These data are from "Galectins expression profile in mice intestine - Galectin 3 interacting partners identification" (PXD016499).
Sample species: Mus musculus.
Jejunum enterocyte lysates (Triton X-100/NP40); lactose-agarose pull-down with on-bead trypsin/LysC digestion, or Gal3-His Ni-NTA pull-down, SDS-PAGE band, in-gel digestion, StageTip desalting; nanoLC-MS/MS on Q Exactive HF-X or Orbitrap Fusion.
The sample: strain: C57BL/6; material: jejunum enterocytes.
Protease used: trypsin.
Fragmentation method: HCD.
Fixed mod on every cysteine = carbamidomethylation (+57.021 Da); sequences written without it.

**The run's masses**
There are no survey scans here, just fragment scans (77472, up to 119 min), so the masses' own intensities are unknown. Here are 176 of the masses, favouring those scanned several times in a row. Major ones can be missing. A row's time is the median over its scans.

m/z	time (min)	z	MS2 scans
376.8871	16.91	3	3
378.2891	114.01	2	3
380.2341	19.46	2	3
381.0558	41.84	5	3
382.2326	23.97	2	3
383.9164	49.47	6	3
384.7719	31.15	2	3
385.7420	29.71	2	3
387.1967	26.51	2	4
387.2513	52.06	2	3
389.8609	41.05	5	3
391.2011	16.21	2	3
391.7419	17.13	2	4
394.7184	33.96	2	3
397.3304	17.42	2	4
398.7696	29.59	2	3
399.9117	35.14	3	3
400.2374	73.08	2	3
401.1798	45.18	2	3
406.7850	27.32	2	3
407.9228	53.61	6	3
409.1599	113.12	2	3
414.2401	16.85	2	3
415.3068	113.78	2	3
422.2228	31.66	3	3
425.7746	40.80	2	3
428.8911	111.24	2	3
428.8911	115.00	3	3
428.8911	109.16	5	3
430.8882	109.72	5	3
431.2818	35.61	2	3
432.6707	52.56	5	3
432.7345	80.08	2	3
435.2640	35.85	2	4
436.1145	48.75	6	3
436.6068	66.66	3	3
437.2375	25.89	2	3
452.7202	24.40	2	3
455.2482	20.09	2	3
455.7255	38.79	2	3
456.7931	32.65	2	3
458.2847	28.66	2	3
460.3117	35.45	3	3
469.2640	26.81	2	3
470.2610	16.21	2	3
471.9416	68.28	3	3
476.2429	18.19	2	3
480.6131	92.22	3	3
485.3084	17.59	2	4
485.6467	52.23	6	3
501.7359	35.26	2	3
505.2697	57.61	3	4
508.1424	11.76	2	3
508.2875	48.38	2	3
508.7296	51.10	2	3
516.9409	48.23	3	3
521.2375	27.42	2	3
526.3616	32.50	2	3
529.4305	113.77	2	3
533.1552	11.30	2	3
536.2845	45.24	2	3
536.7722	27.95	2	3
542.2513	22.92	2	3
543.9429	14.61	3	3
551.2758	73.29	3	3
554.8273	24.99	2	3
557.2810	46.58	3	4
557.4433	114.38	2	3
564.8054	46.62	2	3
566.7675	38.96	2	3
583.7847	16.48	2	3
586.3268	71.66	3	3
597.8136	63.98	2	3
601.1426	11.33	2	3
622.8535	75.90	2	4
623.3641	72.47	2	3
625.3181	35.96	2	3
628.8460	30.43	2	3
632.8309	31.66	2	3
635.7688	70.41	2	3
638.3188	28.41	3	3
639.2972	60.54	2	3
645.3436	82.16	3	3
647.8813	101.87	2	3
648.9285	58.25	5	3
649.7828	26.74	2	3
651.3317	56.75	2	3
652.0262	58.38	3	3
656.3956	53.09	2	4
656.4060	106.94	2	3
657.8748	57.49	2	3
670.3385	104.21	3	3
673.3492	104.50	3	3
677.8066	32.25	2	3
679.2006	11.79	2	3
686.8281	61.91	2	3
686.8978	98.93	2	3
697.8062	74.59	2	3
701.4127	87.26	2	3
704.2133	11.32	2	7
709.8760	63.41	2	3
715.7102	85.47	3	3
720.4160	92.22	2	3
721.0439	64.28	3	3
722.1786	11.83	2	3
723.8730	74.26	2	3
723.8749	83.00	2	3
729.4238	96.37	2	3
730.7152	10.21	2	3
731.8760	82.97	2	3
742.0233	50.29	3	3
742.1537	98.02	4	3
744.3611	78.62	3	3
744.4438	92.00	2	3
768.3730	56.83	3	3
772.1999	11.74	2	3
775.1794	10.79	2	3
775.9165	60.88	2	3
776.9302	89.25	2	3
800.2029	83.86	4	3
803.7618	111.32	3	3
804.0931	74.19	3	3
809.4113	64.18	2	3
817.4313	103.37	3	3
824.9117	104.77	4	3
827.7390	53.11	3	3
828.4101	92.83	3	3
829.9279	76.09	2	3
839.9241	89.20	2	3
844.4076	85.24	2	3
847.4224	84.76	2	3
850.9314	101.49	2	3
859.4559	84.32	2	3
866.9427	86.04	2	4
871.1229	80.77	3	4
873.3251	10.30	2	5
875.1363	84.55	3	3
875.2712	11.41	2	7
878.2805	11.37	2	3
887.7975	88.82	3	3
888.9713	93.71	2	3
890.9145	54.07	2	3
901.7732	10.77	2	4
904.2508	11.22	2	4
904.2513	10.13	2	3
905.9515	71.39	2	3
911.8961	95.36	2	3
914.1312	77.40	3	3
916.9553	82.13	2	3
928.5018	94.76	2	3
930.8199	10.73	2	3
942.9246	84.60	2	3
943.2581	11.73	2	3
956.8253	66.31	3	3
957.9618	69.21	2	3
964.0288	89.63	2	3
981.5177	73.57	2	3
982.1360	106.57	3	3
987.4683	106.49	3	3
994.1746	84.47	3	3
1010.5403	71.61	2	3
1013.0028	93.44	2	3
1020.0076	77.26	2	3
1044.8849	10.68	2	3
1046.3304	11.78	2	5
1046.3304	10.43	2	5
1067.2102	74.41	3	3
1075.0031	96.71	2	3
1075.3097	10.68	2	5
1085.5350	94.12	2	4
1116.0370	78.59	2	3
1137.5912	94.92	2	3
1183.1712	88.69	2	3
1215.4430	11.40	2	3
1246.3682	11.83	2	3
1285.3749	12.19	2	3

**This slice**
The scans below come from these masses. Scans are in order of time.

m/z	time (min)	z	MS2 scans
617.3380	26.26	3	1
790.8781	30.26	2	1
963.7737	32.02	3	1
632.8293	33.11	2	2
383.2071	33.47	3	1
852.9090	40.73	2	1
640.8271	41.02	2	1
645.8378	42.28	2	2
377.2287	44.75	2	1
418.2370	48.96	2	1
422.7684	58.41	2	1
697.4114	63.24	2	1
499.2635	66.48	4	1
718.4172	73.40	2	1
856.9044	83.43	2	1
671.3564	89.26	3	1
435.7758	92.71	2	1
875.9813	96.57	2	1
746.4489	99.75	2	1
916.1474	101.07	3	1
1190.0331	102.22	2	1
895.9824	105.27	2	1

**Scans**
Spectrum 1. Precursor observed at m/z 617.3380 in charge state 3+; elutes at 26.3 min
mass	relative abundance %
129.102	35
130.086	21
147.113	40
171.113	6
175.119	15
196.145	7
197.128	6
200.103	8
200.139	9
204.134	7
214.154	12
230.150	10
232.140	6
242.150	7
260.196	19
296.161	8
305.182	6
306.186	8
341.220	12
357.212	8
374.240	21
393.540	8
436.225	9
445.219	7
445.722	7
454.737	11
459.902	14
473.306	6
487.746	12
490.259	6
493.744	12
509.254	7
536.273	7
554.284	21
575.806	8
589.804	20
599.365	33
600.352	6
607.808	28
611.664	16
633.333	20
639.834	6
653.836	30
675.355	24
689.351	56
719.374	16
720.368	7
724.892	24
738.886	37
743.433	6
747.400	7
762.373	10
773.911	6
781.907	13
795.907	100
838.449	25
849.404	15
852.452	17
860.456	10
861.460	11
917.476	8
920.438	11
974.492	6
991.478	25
Top candidate: RRPGGPTGEAQAQAVNIK, 99%
Peak identities: 129.10 is y_1-H2O; 130.09 is y_1-NH3; 147.11 is y_1; 171.11 is int. AV; 200.10 is int. AQ; 260.20 is y_2; 357.21 is y_3-NH3; 374.24 is y_3; 454.74 is b_9 2+; 473.31 is y_4; 490.26 is b_10 2+; 554.28 is b_11 2+; 589.80 is b_12 2+; 611.66 is precursor-NH3 3+; 653.84 is b_13 2+; 689.35 is b_14 2+; 738.89 is b_15 2+; 743.43 is y_7; 795.91 is b_16 2+; 838.45 is y_17-H2O 2+; 852.45 is b_17 2+

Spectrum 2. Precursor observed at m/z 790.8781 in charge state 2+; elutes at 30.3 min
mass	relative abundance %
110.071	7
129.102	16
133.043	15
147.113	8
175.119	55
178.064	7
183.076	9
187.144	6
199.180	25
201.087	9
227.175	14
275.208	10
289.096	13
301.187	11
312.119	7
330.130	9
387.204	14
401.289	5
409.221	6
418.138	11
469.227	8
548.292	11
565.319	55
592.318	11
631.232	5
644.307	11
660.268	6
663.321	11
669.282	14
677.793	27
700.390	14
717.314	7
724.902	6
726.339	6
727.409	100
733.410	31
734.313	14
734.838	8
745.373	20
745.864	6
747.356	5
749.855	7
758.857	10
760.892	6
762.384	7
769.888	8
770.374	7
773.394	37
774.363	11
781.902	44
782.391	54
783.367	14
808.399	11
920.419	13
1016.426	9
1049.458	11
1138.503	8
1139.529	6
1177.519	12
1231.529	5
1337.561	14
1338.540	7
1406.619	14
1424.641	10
Top candidate: ILCQEEQDAYRR, 99%
Peak identities: 133.04 is immonium C(cam); 175.12 is y_1; 199.18 is a_2; 227.18 is b_2; 387.20 is b_3; 418.14 is int. CQE; 469.23 is y_7 2+; 548.29 is y_4-NH3; 565.32 is y_4; 644.31 is b_5; 663.32 is y_5-NH3; 669.28 is y_10-NH3 2+; 677.79 is y_10 2+; 808.40 is y_6; 920.42 is y_7-NH3; 1016.43 is b_8; 1049.46 is y_8-NH3; 1177.52 is y_9-NH3; 1337.56 is y_10-NH3; 1406.62 is b_11

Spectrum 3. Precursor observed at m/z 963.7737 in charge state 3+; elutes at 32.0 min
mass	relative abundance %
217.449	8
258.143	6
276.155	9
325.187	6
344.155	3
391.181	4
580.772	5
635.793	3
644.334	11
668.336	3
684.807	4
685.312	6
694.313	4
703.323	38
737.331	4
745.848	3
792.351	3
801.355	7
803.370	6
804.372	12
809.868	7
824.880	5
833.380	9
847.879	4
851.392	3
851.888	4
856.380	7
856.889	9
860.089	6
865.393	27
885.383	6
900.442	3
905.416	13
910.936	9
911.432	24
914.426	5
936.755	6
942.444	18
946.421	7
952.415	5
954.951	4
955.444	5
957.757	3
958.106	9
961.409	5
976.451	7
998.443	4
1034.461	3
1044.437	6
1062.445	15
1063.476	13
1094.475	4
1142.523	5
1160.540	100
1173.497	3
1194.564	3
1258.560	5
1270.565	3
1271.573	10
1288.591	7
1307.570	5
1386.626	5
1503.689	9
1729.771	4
Top candidate: [Acetyl]-M[Oxidation]EEGGRDKTPVQSQQPSATTPSGADEK, 98%
Peak identities: 258.14 is y_2-H2O; 276.16 is y_2; 325.19 is int. PVQ; 344.16 is int. QSQ; 391.18 is y_3; 580.77 is y_12 2+; 635.79 is y_13-H2O 2+; 668.34 is int. PVQSQQ; 684.81 is b_12-H2O 2+; 685.31 is y_7-H2O; 703.32 is y_7; 737.33 is b_13 2+; 792.35 is b_14-H2O 2+; 801.36 is b_14 2+; 804.37 is y_8; 856.38 is b_15-H2O 2+; 856.89 is b_15-NH3 2+; 865.39 is b_15 2+; 905.42 is y_9; 914.43 is y_18 2+; 942.44 is precursor-CH4SO 3+; 957.76 is precursor-H2O 3+; 958.11 is precursor-NH3 3+; 961.41 is b_8; 976.45 is y_10; 998.44 is b_9-CH4SO; 1034.46 is b_19-H2O 2+; 1044.44 is b_9-H2O; 1062.45 is b_9; 1063.48 is y_11; 1142.52 is b_21 2+; 1160.54 is y_12; 1194.56 is b_11-CH4SO; 1258.56 is b_11; 1270.57 is y_13-H2O; 1271.57 is y_13-NH3; 1288.59 is y_13; 1307.57 is b_25 2+; 1386.63 is b_12; 1503.69 is y_15; 1729.77 is b_15

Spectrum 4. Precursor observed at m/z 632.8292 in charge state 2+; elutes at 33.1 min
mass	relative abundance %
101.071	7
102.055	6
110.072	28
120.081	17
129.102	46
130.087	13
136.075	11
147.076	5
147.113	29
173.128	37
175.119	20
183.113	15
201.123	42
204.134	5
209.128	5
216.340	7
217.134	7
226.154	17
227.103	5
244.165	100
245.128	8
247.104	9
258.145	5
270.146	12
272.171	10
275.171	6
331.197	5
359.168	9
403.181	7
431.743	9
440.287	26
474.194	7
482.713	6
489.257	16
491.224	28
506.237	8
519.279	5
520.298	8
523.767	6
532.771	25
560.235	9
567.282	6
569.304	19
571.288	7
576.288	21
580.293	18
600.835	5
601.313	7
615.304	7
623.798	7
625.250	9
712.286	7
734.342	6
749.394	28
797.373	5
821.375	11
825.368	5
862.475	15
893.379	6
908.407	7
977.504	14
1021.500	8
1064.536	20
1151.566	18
Top candidate: ISSDLDGHPVPK, 99%
Peak identities: 110.07 is immonium H; 129.10 is y_1-H2O; 130.09 is y_1-NH3; 147.11 is y_1; 173.13 is a_2; 183.11 is b_2-H2O; 201.12 is b_2; 226.15 is y_2-H2O; 244.17 is y_2; 270.15 is b_3-H2O; 403.18 is b_4; 431.74 is y_8 2+; 440.29 is y_4; 489.26 is y_9 2+; 523.77 is y_10-H2O 2+; 532.77 is y_10 2+; 567.28 is y_11-H2O 2+; 576.29 is y_11 2+; 749.39 is y_7; 797.37 is a_8; 825.37 is b_8; 862.48 is y_8; 977.50 is y_9; 1021.50 is b_10; 1064.54 is y_10; 1151.57 is y_11

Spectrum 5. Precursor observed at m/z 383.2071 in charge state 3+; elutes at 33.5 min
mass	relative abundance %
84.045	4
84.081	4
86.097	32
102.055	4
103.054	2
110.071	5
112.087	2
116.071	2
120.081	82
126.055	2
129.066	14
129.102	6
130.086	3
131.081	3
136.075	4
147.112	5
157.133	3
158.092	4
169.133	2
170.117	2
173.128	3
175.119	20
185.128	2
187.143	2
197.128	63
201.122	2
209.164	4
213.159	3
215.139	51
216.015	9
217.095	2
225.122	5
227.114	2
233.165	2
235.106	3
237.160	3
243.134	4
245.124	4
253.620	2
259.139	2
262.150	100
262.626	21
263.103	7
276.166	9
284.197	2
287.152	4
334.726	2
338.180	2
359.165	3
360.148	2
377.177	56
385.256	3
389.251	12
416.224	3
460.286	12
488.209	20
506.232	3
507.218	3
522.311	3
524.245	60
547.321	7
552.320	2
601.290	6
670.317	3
Top candidate: SREDLSALTR, 99%
Peak identities: 84.05 is immonium E-H2O; 86.10 is immonium L/I; 102.06 is immonium E; 112.09 is immonium R-NH3; 158.09 is y_1-NH3; 175.12 is y_1; 227.11 is b_2-NH3; 259.14 is y_2-NH3; 276.17 is y_2; 389.25 is y_3; 460.29 is y_4; 488.21 is b_4; 547.32 is y_5; 601.29 is b_5; 670.32 is b_6-H2O

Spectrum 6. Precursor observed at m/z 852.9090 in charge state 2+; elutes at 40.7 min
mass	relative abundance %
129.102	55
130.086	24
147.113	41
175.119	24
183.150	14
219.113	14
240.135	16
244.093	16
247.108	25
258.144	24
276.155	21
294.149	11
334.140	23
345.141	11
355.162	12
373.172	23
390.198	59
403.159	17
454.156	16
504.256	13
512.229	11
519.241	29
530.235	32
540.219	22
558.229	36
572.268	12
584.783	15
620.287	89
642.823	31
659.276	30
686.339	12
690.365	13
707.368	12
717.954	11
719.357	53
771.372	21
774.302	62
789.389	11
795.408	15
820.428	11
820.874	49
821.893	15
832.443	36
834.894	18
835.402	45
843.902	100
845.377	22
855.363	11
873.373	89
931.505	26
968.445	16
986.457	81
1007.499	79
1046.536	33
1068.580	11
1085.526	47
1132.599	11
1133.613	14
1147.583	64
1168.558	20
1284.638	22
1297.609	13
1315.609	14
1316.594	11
Top candidate: [Delta:H(2)C(2)]-YGSSHTDVIVTENEK, 80%
Peak identities: 129.10 is y_1-H2O; 130.09 is y_1-NH3; 147.11 is y_1; 219.11 is a_2; 244.09 is int. EN; 247.11 is b_2; 258.14 is y_2-H2O; 276.16 is y_2; 334.14 is b_3; 345.14 is int. TEN; 373.17 is y_3-NH3; 390.20 is y_3; 403.16 is b_4-H2O; 519.24 is y_4; 530.24 is a_5; 540.22 is b_5-H2O; 558.23 is b_5; 584.78 is b_11-H2O 2+; 620.29 is y_5; 642.82 is y_11 2+; 659.28 is b_6; 686.34 is y_12 2+; 719.36 is y_6; 774.30 is b_7; 832.44 is y_7; 843.90 is precursor-H2O 2+; 845.38 is a_8; 855.36 is b_8-H2O; 873.37 is b_8; 931.51 is y_8; 968.45 is b_9-H2O; 986.46 is b_9; 1046.54 is y_9; 1085.53 is b_10; 1147.58 is y_10; 1168.56 is b_11-H2O; 1284.64 is y_11; 1297.61 is b_12-H2O; 1315.61 is b_12

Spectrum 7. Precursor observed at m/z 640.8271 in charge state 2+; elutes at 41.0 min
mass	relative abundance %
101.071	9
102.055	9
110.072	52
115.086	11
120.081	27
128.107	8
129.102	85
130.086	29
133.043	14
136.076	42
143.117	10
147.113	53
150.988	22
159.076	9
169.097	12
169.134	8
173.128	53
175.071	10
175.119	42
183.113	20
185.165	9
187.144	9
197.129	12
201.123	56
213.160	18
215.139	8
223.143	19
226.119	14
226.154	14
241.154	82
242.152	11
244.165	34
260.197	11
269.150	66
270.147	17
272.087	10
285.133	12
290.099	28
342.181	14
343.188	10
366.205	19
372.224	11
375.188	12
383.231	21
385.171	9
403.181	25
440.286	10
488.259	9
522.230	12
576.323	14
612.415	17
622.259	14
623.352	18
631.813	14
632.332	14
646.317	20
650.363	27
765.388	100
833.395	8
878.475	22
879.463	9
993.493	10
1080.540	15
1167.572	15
Compared with scan 4, the neutral mass is about 16.00 Da heavier. The peaks in common include scan 4's b_2, b_4, y_1, y_2 and y_4. Shifted by that mass: that scan's y_7 to 765.39, y_8 to 878.48, y_9 to 993.49, y_10 to 1080.54, y_11 to 1167.57.
Top candidate: ISSDLDGH[Oxidation]PVPK, 70%
Peak identities: 110.07 is immonium H; 129.10 is y_1-H2O; 130.09 is y_1-NH3; 147.11 is y_1; 169.13 is int. PV-CO; 173.13 is a_2; 175.07 is int. SS; 183.11 is b_2-H2O; 197.13 is int. PV; 201.12 is b_2; 226.15 is y_2-H2O; 244.17 is y_2; 270.15 is b_3-H2O; 272.09 is int. SSD-H2O; 290.10 is int. SSD; 375.19 is a_4; 385.17 is b_4-H2O; 403.18 is b_4; 440.29 is y_4; 650.36 is y_6; 765.39 is y_7; 878.48 is y_8; 993.49 is y_9; 1080.54 is y_10; 1167.57 is y_11

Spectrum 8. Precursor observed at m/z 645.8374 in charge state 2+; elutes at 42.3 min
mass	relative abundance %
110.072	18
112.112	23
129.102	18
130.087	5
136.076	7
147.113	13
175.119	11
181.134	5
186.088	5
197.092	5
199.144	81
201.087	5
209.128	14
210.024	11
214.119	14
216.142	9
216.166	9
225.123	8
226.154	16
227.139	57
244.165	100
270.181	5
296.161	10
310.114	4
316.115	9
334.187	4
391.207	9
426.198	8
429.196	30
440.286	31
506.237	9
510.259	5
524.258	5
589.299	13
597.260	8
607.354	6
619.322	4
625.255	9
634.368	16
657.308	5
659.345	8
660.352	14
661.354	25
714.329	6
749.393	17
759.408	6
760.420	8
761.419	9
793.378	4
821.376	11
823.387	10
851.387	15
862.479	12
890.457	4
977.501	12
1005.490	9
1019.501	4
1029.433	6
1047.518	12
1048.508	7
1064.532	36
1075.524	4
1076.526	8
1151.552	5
Top candidate: [Delta:H(2)C(2)]-ISSDLDGHPVPK, 45%
Peak identities: 110.07 is immonium H; 112.11 is a_1; 129.10 is y_1-H2O; 130.09 is y_1-NH3; 147.11 is y_1; 199.14 is a_2; 209.13 is b_2-H2O; 226.15 is y_2-H2O; 227.14 is b_2; 244.17 is y_2; 296.16 is b_3-H2O; 310.11 is int. DGH; 334.19 is int. HPV; 391.21 is int. GHPV; 426.20 is b_8 2+; 429.20 is b_4; 440.29 is y_4; 524.26 is b_10 2+; 634.37 is y_6; 657.31 is b_6; 714.33 is b_7; 749.39 is y_7; 851.39 is b_8; 862.48 is y_8; 977.50 is y_9; 1047.52 is b_10; 1064.53 is y_10

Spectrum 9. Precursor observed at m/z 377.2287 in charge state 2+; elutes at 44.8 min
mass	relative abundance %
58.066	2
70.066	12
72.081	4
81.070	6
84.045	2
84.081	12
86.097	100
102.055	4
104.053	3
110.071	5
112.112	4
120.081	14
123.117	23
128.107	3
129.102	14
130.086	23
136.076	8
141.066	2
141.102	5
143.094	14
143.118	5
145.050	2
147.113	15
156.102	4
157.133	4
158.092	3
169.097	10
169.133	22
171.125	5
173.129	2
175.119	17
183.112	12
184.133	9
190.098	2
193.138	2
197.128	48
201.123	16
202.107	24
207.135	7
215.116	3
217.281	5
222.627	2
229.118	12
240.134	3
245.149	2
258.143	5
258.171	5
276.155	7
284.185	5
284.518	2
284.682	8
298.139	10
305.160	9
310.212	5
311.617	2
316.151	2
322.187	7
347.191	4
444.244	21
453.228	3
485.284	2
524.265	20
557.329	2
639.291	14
Top candidate: [Delta:H(2)C(2)]-LGIPAEK, 85%
Peak identities: 70.07 is immonium P; 84.05 is immonium E-H2O; 84.08 is immonium K-NH3; 86.10 is immonium L/I; 102.06 is immonium E; 112.11 is a_1; 129.10 is y_1-H2O; 130.09 is y_1-NH3; 141.10 is int. PA-CO; 147.11 is y_1; 169.10 is int. PA; 169.13 is a_2; 197.13 is b_2; 222.63 is y_4 2+; 258.14 is y_2-H2O; 276.16 is y_2; 298.14 is int. PAE; 310.21 is b_3; 347.19 is y_3; 444.24 is y_4; 557.33 is y_5

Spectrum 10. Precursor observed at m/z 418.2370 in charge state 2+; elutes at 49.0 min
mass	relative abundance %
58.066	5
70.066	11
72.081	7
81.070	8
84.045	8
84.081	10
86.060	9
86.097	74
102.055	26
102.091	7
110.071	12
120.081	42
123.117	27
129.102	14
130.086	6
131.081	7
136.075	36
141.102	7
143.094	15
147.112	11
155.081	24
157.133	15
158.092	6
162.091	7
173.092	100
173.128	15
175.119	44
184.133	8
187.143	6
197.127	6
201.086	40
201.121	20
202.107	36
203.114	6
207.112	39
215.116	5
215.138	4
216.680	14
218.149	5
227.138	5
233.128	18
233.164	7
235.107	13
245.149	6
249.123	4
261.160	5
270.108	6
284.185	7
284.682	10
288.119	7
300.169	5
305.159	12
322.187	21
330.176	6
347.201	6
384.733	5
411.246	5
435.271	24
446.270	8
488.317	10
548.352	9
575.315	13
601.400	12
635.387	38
Top candidate: AESLIFR, 98%
Peak identities: 84.05 is immonium E-H2O; 86.10 is immonium L/I; 102.06 is immonium E; 120.08 is immonium F; 158.09 is y_1-NH3; 173.09 is a_2; 173.13 is int. SL-CO; 175.12 is y_1; 201.09 is b_2; 201.12 is int. SL; 233.16 is int. IF-CO; 261.16 is int. IF; 270.11 is b_3-H2O; 288.12 is b_3; 305.16 is y_2-NH3; 322.19 is y_2; 435.27 is y_3; 548.35 is y_4; 635.39 is y_5

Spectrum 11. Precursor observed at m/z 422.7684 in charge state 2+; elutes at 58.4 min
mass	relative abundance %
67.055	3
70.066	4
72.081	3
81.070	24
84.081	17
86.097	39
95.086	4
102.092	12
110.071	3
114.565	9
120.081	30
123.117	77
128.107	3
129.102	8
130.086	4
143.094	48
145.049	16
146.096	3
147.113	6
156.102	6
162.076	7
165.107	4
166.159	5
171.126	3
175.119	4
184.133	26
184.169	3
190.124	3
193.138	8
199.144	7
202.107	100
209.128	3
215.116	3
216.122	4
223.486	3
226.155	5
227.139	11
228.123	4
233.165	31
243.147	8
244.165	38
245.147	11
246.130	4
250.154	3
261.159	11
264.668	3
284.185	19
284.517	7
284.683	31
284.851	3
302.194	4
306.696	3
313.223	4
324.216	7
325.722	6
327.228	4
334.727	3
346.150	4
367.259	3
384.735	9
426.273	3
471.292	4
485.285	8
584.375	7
Top candidate: LFIGGIPK, 95%
Peak identities: 70.07 is immonium P; 84.08 is immonium K-NH3; 86.10 is immonium L/I; 120.08 is immonium F; 129.10 is y_1-H2O; 130.09 is y_1-NH3; 147.11 is y_1; 226.16 is y_2-H2O; 227.14 is y_2-NH3; 233.17 is a_2; 243.15 is b_2-H2O; 244.17 is y_2; 261.16 is b_2; 471.29 is y_5; 584.38 is y_6

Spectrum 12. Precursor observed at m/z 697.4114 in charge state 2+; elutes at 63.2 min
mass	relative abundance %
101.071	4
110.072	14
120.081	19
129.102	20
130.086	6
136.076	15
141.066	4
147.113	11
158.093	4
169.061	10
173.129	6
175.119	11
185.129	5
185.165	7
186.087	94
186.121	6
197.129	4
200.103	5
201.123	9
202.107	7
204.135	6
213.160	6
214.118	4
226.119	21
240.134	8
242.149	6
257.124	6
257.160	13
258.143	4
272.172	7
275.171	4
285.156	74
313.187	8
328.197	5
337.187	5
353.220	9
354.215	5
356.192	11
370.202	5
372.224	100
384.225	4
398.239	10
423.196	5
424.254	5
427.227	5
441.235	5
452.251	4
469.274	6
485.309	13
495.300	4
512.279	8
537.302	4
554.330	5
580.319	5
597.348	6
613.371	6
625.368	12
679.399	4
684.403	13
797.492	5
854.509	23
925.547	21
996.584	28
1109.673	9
Top candidate: ANVIAAGLAQIPQK, 99%
Peak identities: 101.07 is immonium Q; 129.10 is y_1-H2O; 130.09 is y_1-NH3; 147.11 is y_1; 158.09 is a_2; 169.06 is b_2-NH3; 185.13 is int. IA; 185.17 is int. VI-CO; 186.09 is b_2; 200.10 is int. AQ; 213.16 is int. VI; 214.12 is int. NV; 226.12 is int. PQ; 242.15 is int. QI; 257.16 is a_3; 258.14 is y_2-NH3; 275.17 is y_2; 285.16 is b_3; 313.19 is int. LAQ; 354.22 is y_3-H2O; 372.22 is y_3; 398.24 is b_4; 452.25 is b_5-NH3; 469.27 is b_5; 485.31 is y_4; 613.37 is y_5; 684.40 is y_6; 797.49 is y_7; 854.51 is y_8; 925.55 is y_9; 996.58 is y_10; 1109.67 is y_11

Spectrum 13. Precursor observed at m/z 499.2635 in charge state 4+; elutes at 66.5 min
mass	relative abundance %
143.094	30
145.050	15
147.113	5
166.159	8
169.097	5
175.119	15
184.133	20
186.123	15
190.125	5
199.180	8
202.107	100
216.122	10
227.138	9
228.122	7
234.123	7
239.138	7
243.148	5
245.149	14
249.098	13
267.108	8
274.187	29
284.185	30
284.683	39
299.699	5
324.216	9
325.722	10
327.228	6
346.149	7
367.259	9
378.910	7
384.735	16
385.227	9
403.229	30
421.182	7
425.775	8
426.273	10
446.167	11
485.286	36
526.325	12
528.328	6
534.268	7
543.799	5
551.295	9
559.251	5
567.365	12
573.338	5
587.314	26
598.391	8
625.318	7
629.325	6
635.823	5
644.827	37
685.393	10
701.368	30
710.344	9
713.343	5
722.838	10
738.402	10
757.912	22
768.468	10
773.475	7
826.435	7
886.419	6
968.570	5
Top candidate: NVEHIIDSLRDEGIEVR, 99%
Peak identities: 175.12 is y_1; 186.12 is a_2; 274.19 is y_2; 403.23 is y_3; 543.80 is y_9 2+; 551.30 is y_14 3+; 573.34 is y_5; 587.31 is y_10 2+; 635.82 is y_11-H2O 2+; 644.83 is y_11 2+; 701.37 is y_12 2+; 757.91 is y_13 2+; 826.44 is y_14 2+

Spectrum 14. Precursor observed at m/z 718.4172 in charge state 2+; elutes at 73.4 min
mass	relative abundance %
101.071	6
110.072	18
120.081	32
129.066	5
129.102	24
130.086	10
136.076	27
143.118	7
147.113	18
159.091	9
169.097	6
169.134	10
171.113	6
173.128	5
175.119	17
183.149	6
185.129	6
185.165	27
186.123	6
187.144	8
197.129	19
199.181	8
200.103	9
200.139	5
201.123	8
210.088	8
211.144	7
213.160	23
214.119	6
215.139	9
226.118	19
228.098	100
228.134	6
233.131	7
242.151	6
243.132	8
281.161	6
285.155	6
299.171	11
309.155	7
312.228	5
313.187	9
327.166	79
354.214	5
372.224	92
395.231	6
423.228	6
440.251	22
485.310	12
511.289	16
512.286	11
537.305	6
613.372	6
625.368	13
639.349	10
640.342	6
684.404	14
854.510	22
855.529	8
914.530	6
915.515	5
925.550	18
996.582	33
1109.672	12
Compared with scan 12, this peptide measures about 42.01 Da heavier. The peaks in common include scan 12's y_3, y_4, y_5, y_6, y_8, y_9, y_10 and y_11. Shifted by that mass: that scan's b_2 to 228.10, b_3 to 327.17, b_4 to 440.25, b_5 to 511.29.
Top candidate: [Acetyl]-ANVIAAGLAQIPQK, 90%
Peak identities: 101.07 is immonium Q; 129.07 is int. AG; 129.10 is y_1-H2O; 130.09 is y_1-NH3; 143.12 is int. GL-CO; 147.11 is y_1; 171.11 is int. GL; 183.15 is int. IP-CO; 185.13 is int. IA; 185.17 is int. VI-CO; 186.12 is int. NV-CO; 200.10 is a_2; 210.09 is b_2-H2O; 211.14 is int. IP; 213.16 is int. VI; 214.12 is int. NV; 226.12 is int. PQ; 228.10 is b_2; 242.15 is int. QI; 299.17 is a_3; 309.16 is b_3-H2O; 313.19 is int. LAQ; 327.17 is b_3; 354.21 is y_3-H2O; 372.22 is y_3; 423.23 is b_4-NH3; 440.25 is b_4; 485.31 is y_4; 511.29 is b_5; 613.37 is y_5; 639.35 is b_7; 684.40 is y_6; 854.51 is y_8; 925.55 is y_9; 996.58 is y_10; 1109.67 is y_11

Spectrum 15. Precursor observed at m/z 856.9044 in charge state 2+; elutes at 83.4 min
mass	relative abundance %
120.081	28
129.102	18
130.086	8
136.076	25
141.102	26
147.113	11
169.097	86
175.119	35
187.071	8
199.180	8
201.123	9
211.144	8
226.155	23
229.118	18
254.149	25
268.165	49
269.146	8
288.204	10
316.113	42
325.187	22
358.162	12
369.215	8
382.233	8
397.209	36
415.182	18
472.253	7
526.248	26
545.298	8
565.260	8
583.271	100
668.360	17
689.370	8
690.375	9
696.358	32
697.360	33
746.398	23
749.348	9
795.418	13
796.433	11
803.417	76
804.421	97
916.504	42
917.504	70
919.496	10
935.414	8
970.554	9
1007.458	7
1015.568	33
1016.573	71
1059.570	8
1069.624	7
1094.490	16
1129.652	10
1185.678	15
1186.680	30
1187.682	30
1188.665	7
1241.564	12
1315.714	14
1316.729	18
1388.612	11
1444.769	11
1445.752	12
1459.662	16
Top candidate: [Delta:H(2)C(2)]-NIAFFSTNCVEGTAR, 35%
Peak identities: 120.08 is immonium F; 175.12 is y_1; 226.16 is a_2; 254.15 is b_2; 325.19 is b_3; 472.25 is b_4; 1007.46 is y_9; 1094.49 is y_10; 1241.56 is y_11; 1388.61 is y_12; 1459.66 is y_13

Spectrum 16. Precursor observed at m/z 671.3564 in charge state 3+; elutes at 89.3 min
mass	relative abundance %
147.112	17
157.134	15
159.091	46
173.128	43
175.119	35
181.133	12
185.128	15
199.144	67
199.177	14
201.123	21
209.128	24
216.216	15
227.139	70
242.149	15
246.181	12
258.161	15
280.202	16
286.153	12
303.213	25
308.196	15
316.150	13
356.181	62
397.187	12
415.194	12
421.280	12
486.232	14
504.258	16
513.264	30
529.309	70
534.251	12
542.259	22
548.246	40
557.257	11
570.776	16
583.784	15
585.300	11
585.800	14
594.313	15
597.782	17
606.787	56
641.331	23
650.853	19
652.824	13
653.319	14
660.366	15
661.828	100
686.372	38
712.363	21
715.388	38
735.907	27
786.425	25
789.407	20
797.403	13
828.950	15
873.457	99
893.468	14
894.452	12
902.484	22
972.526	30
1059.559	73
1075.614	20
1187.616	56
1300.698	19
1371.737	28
Top candidate: [Acetyl]-LAEWVAIQSVSAWPEKR, 75%
Peak identities: 157.13 is int. AI-CO; 159.09 is immonium W; 175.12 is y_1; 185.13 is int. AI; 199.14 is a_2; 209.13 is b_2-H2O; 227.14 is b_2; 242.15 is int. IQ; 258.16 is int. WV-CO; 286.15 is int. WV; 303.21 is y_2; 356.18 is b_3; 397.19 is int. EWV-H2O; 415.19 is int. EWV; 486.23 is int. AEWV; 529.31 is y_4; 542.26 is b_4; 585.80 is y_10-NH3 2+; 594.31 is y_10 2+; 641.33 is b_5; 650.85 is y_11 2+; 686.37 is y_12 2+; 712.36 is b_6; 715.39 is y_5; 735.91 is y_13 2+; 786.43 is y_6; 828.95 is y_14 2+; 873.46 is y_7; 893.47 is y_15 2+; 972.53 is y_8; 1059.56 is y_9; 1187.62 is y_10; 1300.70 is y_11; 1371.74 is y_12

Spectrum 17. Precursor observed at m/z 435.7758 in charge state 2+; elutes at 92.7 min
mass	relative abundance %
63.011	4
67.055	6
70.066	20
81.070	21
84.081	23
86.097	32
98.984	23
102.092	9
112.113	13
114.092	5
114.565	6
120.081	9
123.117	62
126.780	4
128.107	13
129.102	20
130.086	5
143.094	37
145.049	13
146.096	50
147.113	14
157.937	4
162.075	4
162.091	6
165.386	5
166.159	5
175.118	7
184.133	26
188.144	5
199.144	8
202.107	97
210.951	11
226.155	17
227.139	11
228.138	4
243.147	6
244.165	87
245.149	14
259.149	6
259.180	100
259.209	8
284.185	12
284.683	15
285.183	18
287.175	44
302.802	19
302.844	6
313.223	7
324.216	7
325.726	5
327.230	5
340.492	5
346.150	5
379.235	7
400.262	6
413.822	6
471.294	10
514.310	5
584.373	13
Against scan 11, the neutral mass is about 26.01 Da heavier. Shared peaks include that scan's y_1, y_2, y_5 and y_6. Shifted by that mass: that scan's b_2 to 287.18.
Top candidate: [Delta:H(2)C(2)]-LFIGGIPK, 85%
Peak identities: 70.07 is immonium P; 84.08 is immonium K-NH3; 86.10 is immonium L/I; 112.11 is a_1; 120.08 is immonium F; 129.10 is y_1-H2O; 130.09 is y_1-NH3; 147.11 is y_1; 226.16 is y_2-H2O; 227.14 is y_2-NH3; 244.17 is y_2; 259.18 is a_2; 287.18 is b_2; 400.26 is b_3; 471.29 is y_5; 514.31 is b_5; 584.37 is y_6

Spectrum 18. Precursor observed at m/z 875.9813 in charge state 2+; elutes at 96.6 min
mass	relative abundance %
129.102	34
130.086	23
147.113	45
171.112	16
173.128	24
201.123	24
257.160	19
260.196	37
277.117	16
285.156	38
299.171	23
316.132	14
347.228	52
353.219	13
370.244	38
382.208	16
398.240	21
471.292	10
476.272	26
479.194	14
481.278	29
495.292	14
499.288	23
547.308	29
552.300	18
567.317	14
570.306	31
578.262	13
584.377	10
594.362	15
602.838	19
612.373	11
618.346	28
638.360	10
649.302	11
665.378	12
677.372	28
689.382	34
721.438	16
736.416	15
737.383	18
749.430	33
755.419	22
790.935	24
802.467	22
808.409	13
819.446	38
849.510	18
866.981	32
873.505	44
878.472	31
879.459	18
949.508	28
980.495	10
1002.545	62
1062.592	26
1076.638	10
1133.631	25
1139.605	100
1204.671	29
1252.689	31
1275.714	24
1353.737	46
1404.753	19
Top candidate: IGAGVTLHEALAAAESLK, 90%
Peak identities: 129.10 is y_1-H2O; 130.09 is y_1-NH3; 147.11 is y_1; 171.11 is b_2; 173.13 is int. VT-CO; 201.12 is int. VT; 260.20 is y_2; 285.16 is int. GAGV; 299.17 is b_4; 347.23 is y_3; 370.24 is a_5; 398.24 is b_5; 471.29 is a_6; 476.27 is y_4; 481.28 is b_6-H2O; 499.29 is b_6; 547.31 is y_5; 567.32 is b_12 2+; 570.31 is y_11 2+; 584.38 is a_7; 594.36 is b_7-H2O; 602.84 is b_13 2+; 612.37 is b_7; 618.35 is y_6; 638.36 is b_14 2+; 677.37 is y_13 2+; 689.38 is y_7; 721.44 is a_8; 737.38 is b_16-H2O 2+; 749.43 is b_8; 755.42 is y_15 2+; 790.94 is y_16 2+; 802.47 is y_8; 819.45 is y_17 2+; 866.98 is precursor-H2O 2+; 873.51 is y_9; 878.47 is b_9; 949.51 is b_10; 1002.55 is y_10; 1062.59 is b_11; 1133.63 is b_12; 1139.61 is y_11; 1204.67 is b_13; 1252.69 is y_12; 1275.71 is b_14; 1353.74 is y_13; 1404.75 is b_15

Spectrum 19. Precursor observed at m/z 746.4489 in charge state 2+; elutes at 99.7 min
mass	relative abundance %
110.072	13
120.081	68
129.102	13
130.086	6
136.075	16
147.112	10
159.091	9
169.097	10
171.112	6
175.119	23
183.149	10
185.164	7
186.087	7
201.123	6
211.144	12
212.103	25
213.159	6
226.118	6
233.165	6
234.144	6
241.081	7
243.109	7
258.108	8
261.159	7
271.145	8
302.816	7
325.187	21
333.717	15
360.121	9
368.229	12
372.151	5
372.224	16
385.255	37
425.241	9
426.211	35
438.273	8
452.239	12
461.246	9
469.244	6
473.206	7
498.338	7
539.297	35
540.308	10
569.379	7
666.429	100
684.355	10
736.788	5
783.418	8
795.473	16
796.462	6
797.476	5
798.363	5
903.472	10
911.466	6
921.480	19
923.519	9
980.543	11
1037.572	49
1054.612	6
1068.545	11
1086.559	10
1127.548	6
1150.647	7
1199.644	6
Top candidate: [Delta:H(2)C(2)]-ANLIASVLAQIPQK, 35%
Peak identities: 129.10 is y_1-H2O; 130.09 is y_1-NH3; 147.11 is y_1; 212.10 is b_2; 325.19 is b_3; 372.22 is y_3; 438.27 is b_4; 1054.61 is y_10

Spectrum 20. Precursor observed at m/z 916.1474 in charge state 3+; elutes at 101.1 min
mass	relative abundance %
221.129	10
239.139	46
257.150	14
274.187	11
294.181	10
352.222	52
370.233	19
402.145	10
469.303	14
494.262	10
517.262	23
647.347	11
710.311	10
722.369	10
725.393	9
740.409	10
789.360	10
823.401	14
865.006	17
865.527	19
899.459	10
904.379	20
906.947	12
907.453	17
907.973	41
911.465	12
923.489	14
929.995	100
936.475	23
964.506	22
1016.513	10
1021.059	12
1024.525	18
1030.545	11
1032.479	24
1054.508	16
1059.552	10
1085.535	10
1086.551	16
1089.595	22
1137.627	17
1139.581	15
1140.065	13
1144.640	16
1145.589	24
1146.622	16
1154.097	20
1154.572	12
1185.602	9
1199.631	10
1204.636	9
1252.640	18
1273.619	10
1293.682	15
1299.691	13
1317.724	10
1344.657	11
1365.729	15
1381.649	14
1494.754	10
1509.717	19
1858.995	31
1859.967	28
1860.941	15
Top candidate: [Acetyl]-LTLVCSTAPGPLELDLTGDLESFKK, 40%
Peak identities: 239.14 is b_2-H2O; 257.15 is b_2; 352.22 is b_3-H2O; 370.23 is b_3; 469.30 is b_4; 494.26 is int. PGPLE; 923.49 is y_8; 930.00 is y_17 2+; 1024.53 is y_9; 1059.55 is y_20 2+; 1137.63 is y_10; 1139.58 is b_11; 1365.73 is y_12; 1494.75 is y_13; 1859.00 is y_17

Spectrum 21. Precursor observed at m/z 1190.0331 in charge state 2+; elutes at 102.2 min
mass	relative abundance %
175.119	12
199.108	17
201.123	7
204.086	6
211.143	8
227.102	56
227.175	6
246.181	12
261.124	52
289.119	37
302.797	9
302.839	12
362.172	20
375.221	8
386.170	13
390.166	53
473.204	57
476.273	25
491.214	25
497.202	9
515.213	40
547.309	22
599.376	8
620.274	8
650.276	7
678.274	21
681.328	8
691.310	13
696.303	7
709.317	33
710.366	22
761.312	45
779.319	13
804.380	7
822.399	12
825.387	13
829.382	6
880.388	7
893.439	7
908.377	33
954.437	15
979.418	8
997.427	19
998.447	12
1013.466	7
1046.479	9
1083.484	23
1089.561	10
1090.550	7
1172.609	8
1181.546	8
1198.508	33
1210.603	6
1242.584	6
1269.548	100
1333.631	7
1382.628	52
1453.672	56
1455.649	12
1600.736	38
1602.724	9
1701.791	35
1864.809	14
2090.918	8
Top candidate: [Delta:H(2)C(2)]-DFPEYTFAIADEEDYATEVK, 85%
Peak identities: 199.11 is int. PE-CO; 227.10 is int. PE; 246.18 is y_2; 261.12 is a_2; 289.12 is b_2; 375.22 is y_3; 386.17 is b_3; 390.17 is int. PEY; 476.27 is y_4; 491.21 is int. PEYT; 497.20 is b_4-H2O; 515.21 is b_4; 547.31 is y_5; 650.28 is a_5; 678.27 is b_5; 709.32 is int. PEYTFA; 710.37 is y_6; 761.31 is b_6-H2O; 779.32 is b_6; 825.39 is y_7; 908.38 is b_7-H2O; 954.44 is y_8; 979.42 is b_8-H2O; 997.43 is b_8; 1083.48 is y_9; 1181.55 is b_10; 1198.51 is y_10; 1269.55 is y_11; 1382.63 is y_12; 1453.67 is y_13; 1600.74 is y_14; 1701.79 is y_15; 2090.92 is y_18

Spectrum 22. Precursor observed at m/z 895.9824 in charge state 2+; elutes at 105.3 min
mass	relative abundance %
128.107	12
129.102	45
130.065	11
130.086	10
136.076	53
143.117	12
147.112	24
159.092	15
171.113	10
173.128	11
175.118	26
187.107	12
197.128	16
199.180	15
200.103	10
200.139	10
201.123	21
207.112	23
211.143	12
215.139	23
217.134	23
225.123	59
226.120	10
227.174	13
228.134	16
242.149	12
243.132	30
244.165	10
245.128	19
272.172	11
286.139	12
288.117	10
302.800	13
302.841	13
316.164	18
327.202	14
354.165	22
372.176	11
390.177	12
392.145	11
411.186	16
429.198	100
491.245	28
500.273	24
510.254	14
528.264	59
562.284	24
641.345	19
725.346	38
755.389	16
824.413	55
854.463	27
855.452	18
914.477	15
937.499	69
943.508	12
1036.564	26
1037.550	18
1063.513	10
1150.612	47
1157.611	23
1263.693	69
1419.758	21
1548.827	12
Top candidate: [Acetyl]-VTEGVLNVIVYASAADK, 80%
Peak identities: 129.10 is y_1-H2O; 130.09 is y_1-NH3; 136.08 is immonium Y; 147.11 is y_1; 200.14 is int. LN-CO; 215.14 is a_2; 225.12 is b_2-H2O; 228.13 is int. LN; 243.13 is b_2; 286.14 is int. EGV; 288.12 is int. TEG; 327.20 is int. VLN; 354.17 is b_3-H2O; 372.18 is b_3; 411.19 is b_4-H2O; 429.20 is b_4; 491.25 is y_5; 500.27 is a_5; 510.25 is b_5-H2O; 528.26 is b_5; 562.28 is y_6; 641.35 is b_6; 725.35 is y_7; 755.39 is b_7; 824.41 is y_8; 854.46 is b_8; 937.50 is y_9; 1036.56 is y_10; 1150.61 is y_11; 1263.69 is y_12; 1548.83 is y_15

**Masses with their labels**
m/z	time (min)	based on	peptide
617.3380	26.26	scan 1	RRPGGPTGEAQAQAVNIK
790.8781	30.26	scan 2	ILCQEEQDAYRR
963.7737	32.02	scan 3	[Acetyl]-M[Oxidation]EEGGRDKTPVQSQQPSATTPSGADEK
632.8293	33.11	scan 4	ISSDLDGHPVPK
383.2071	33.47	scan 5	SREDLSALTR
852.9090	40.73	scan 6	[Delta:H(2)C(2)]-YGSSHTDVIVTENEK (uncertain)
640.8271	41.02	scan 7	ISSDLDGH[Oxidation]PVPK (uncertain)
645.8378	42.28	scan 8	[Delta:H(2)C(2)]-ISSDLDGHPVPK (only a guess)
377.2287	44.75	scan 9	[Delta:H(2)C(2)]-LGIPAEK
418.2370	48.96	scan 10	AESLIFR
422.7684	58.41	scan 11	LFIGGIPK
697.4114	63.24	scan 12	ANVIAAGLAQIPQK
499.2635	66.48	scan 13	NVEHIIDSLRDEGIEVR
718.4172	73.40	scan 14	[Acetyl]-ANVIAAGLAQIPQK
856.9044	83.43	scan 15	[Delta:H(2)C(2)]-NIAFFSTNCVEGTAR (only a guess)
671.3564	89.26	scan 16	[Acetyl]-LAEWVAIQSVSAWPEKR (uncertain)
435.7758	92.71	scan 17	[Delta:H(2)C(2)]-LFIGGIPK
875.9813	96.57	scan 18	IGAGVTLHEALAAAESLK
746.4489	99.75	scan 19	[Delta:H(2)C(2)]-ANLIASVLAQIPQK (only a guess)
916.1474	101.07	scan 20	[Acetyl]-LTLVCSTAPGPLELDLTGDLESFKK (only a guess)
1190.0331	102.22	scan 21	[Delta:H(2)C(2)]-DFPEYTFAIADEEDYATEVK
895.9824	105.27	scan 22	[Acetyl]-VTEGVLNVIVYASAADK (uncertain)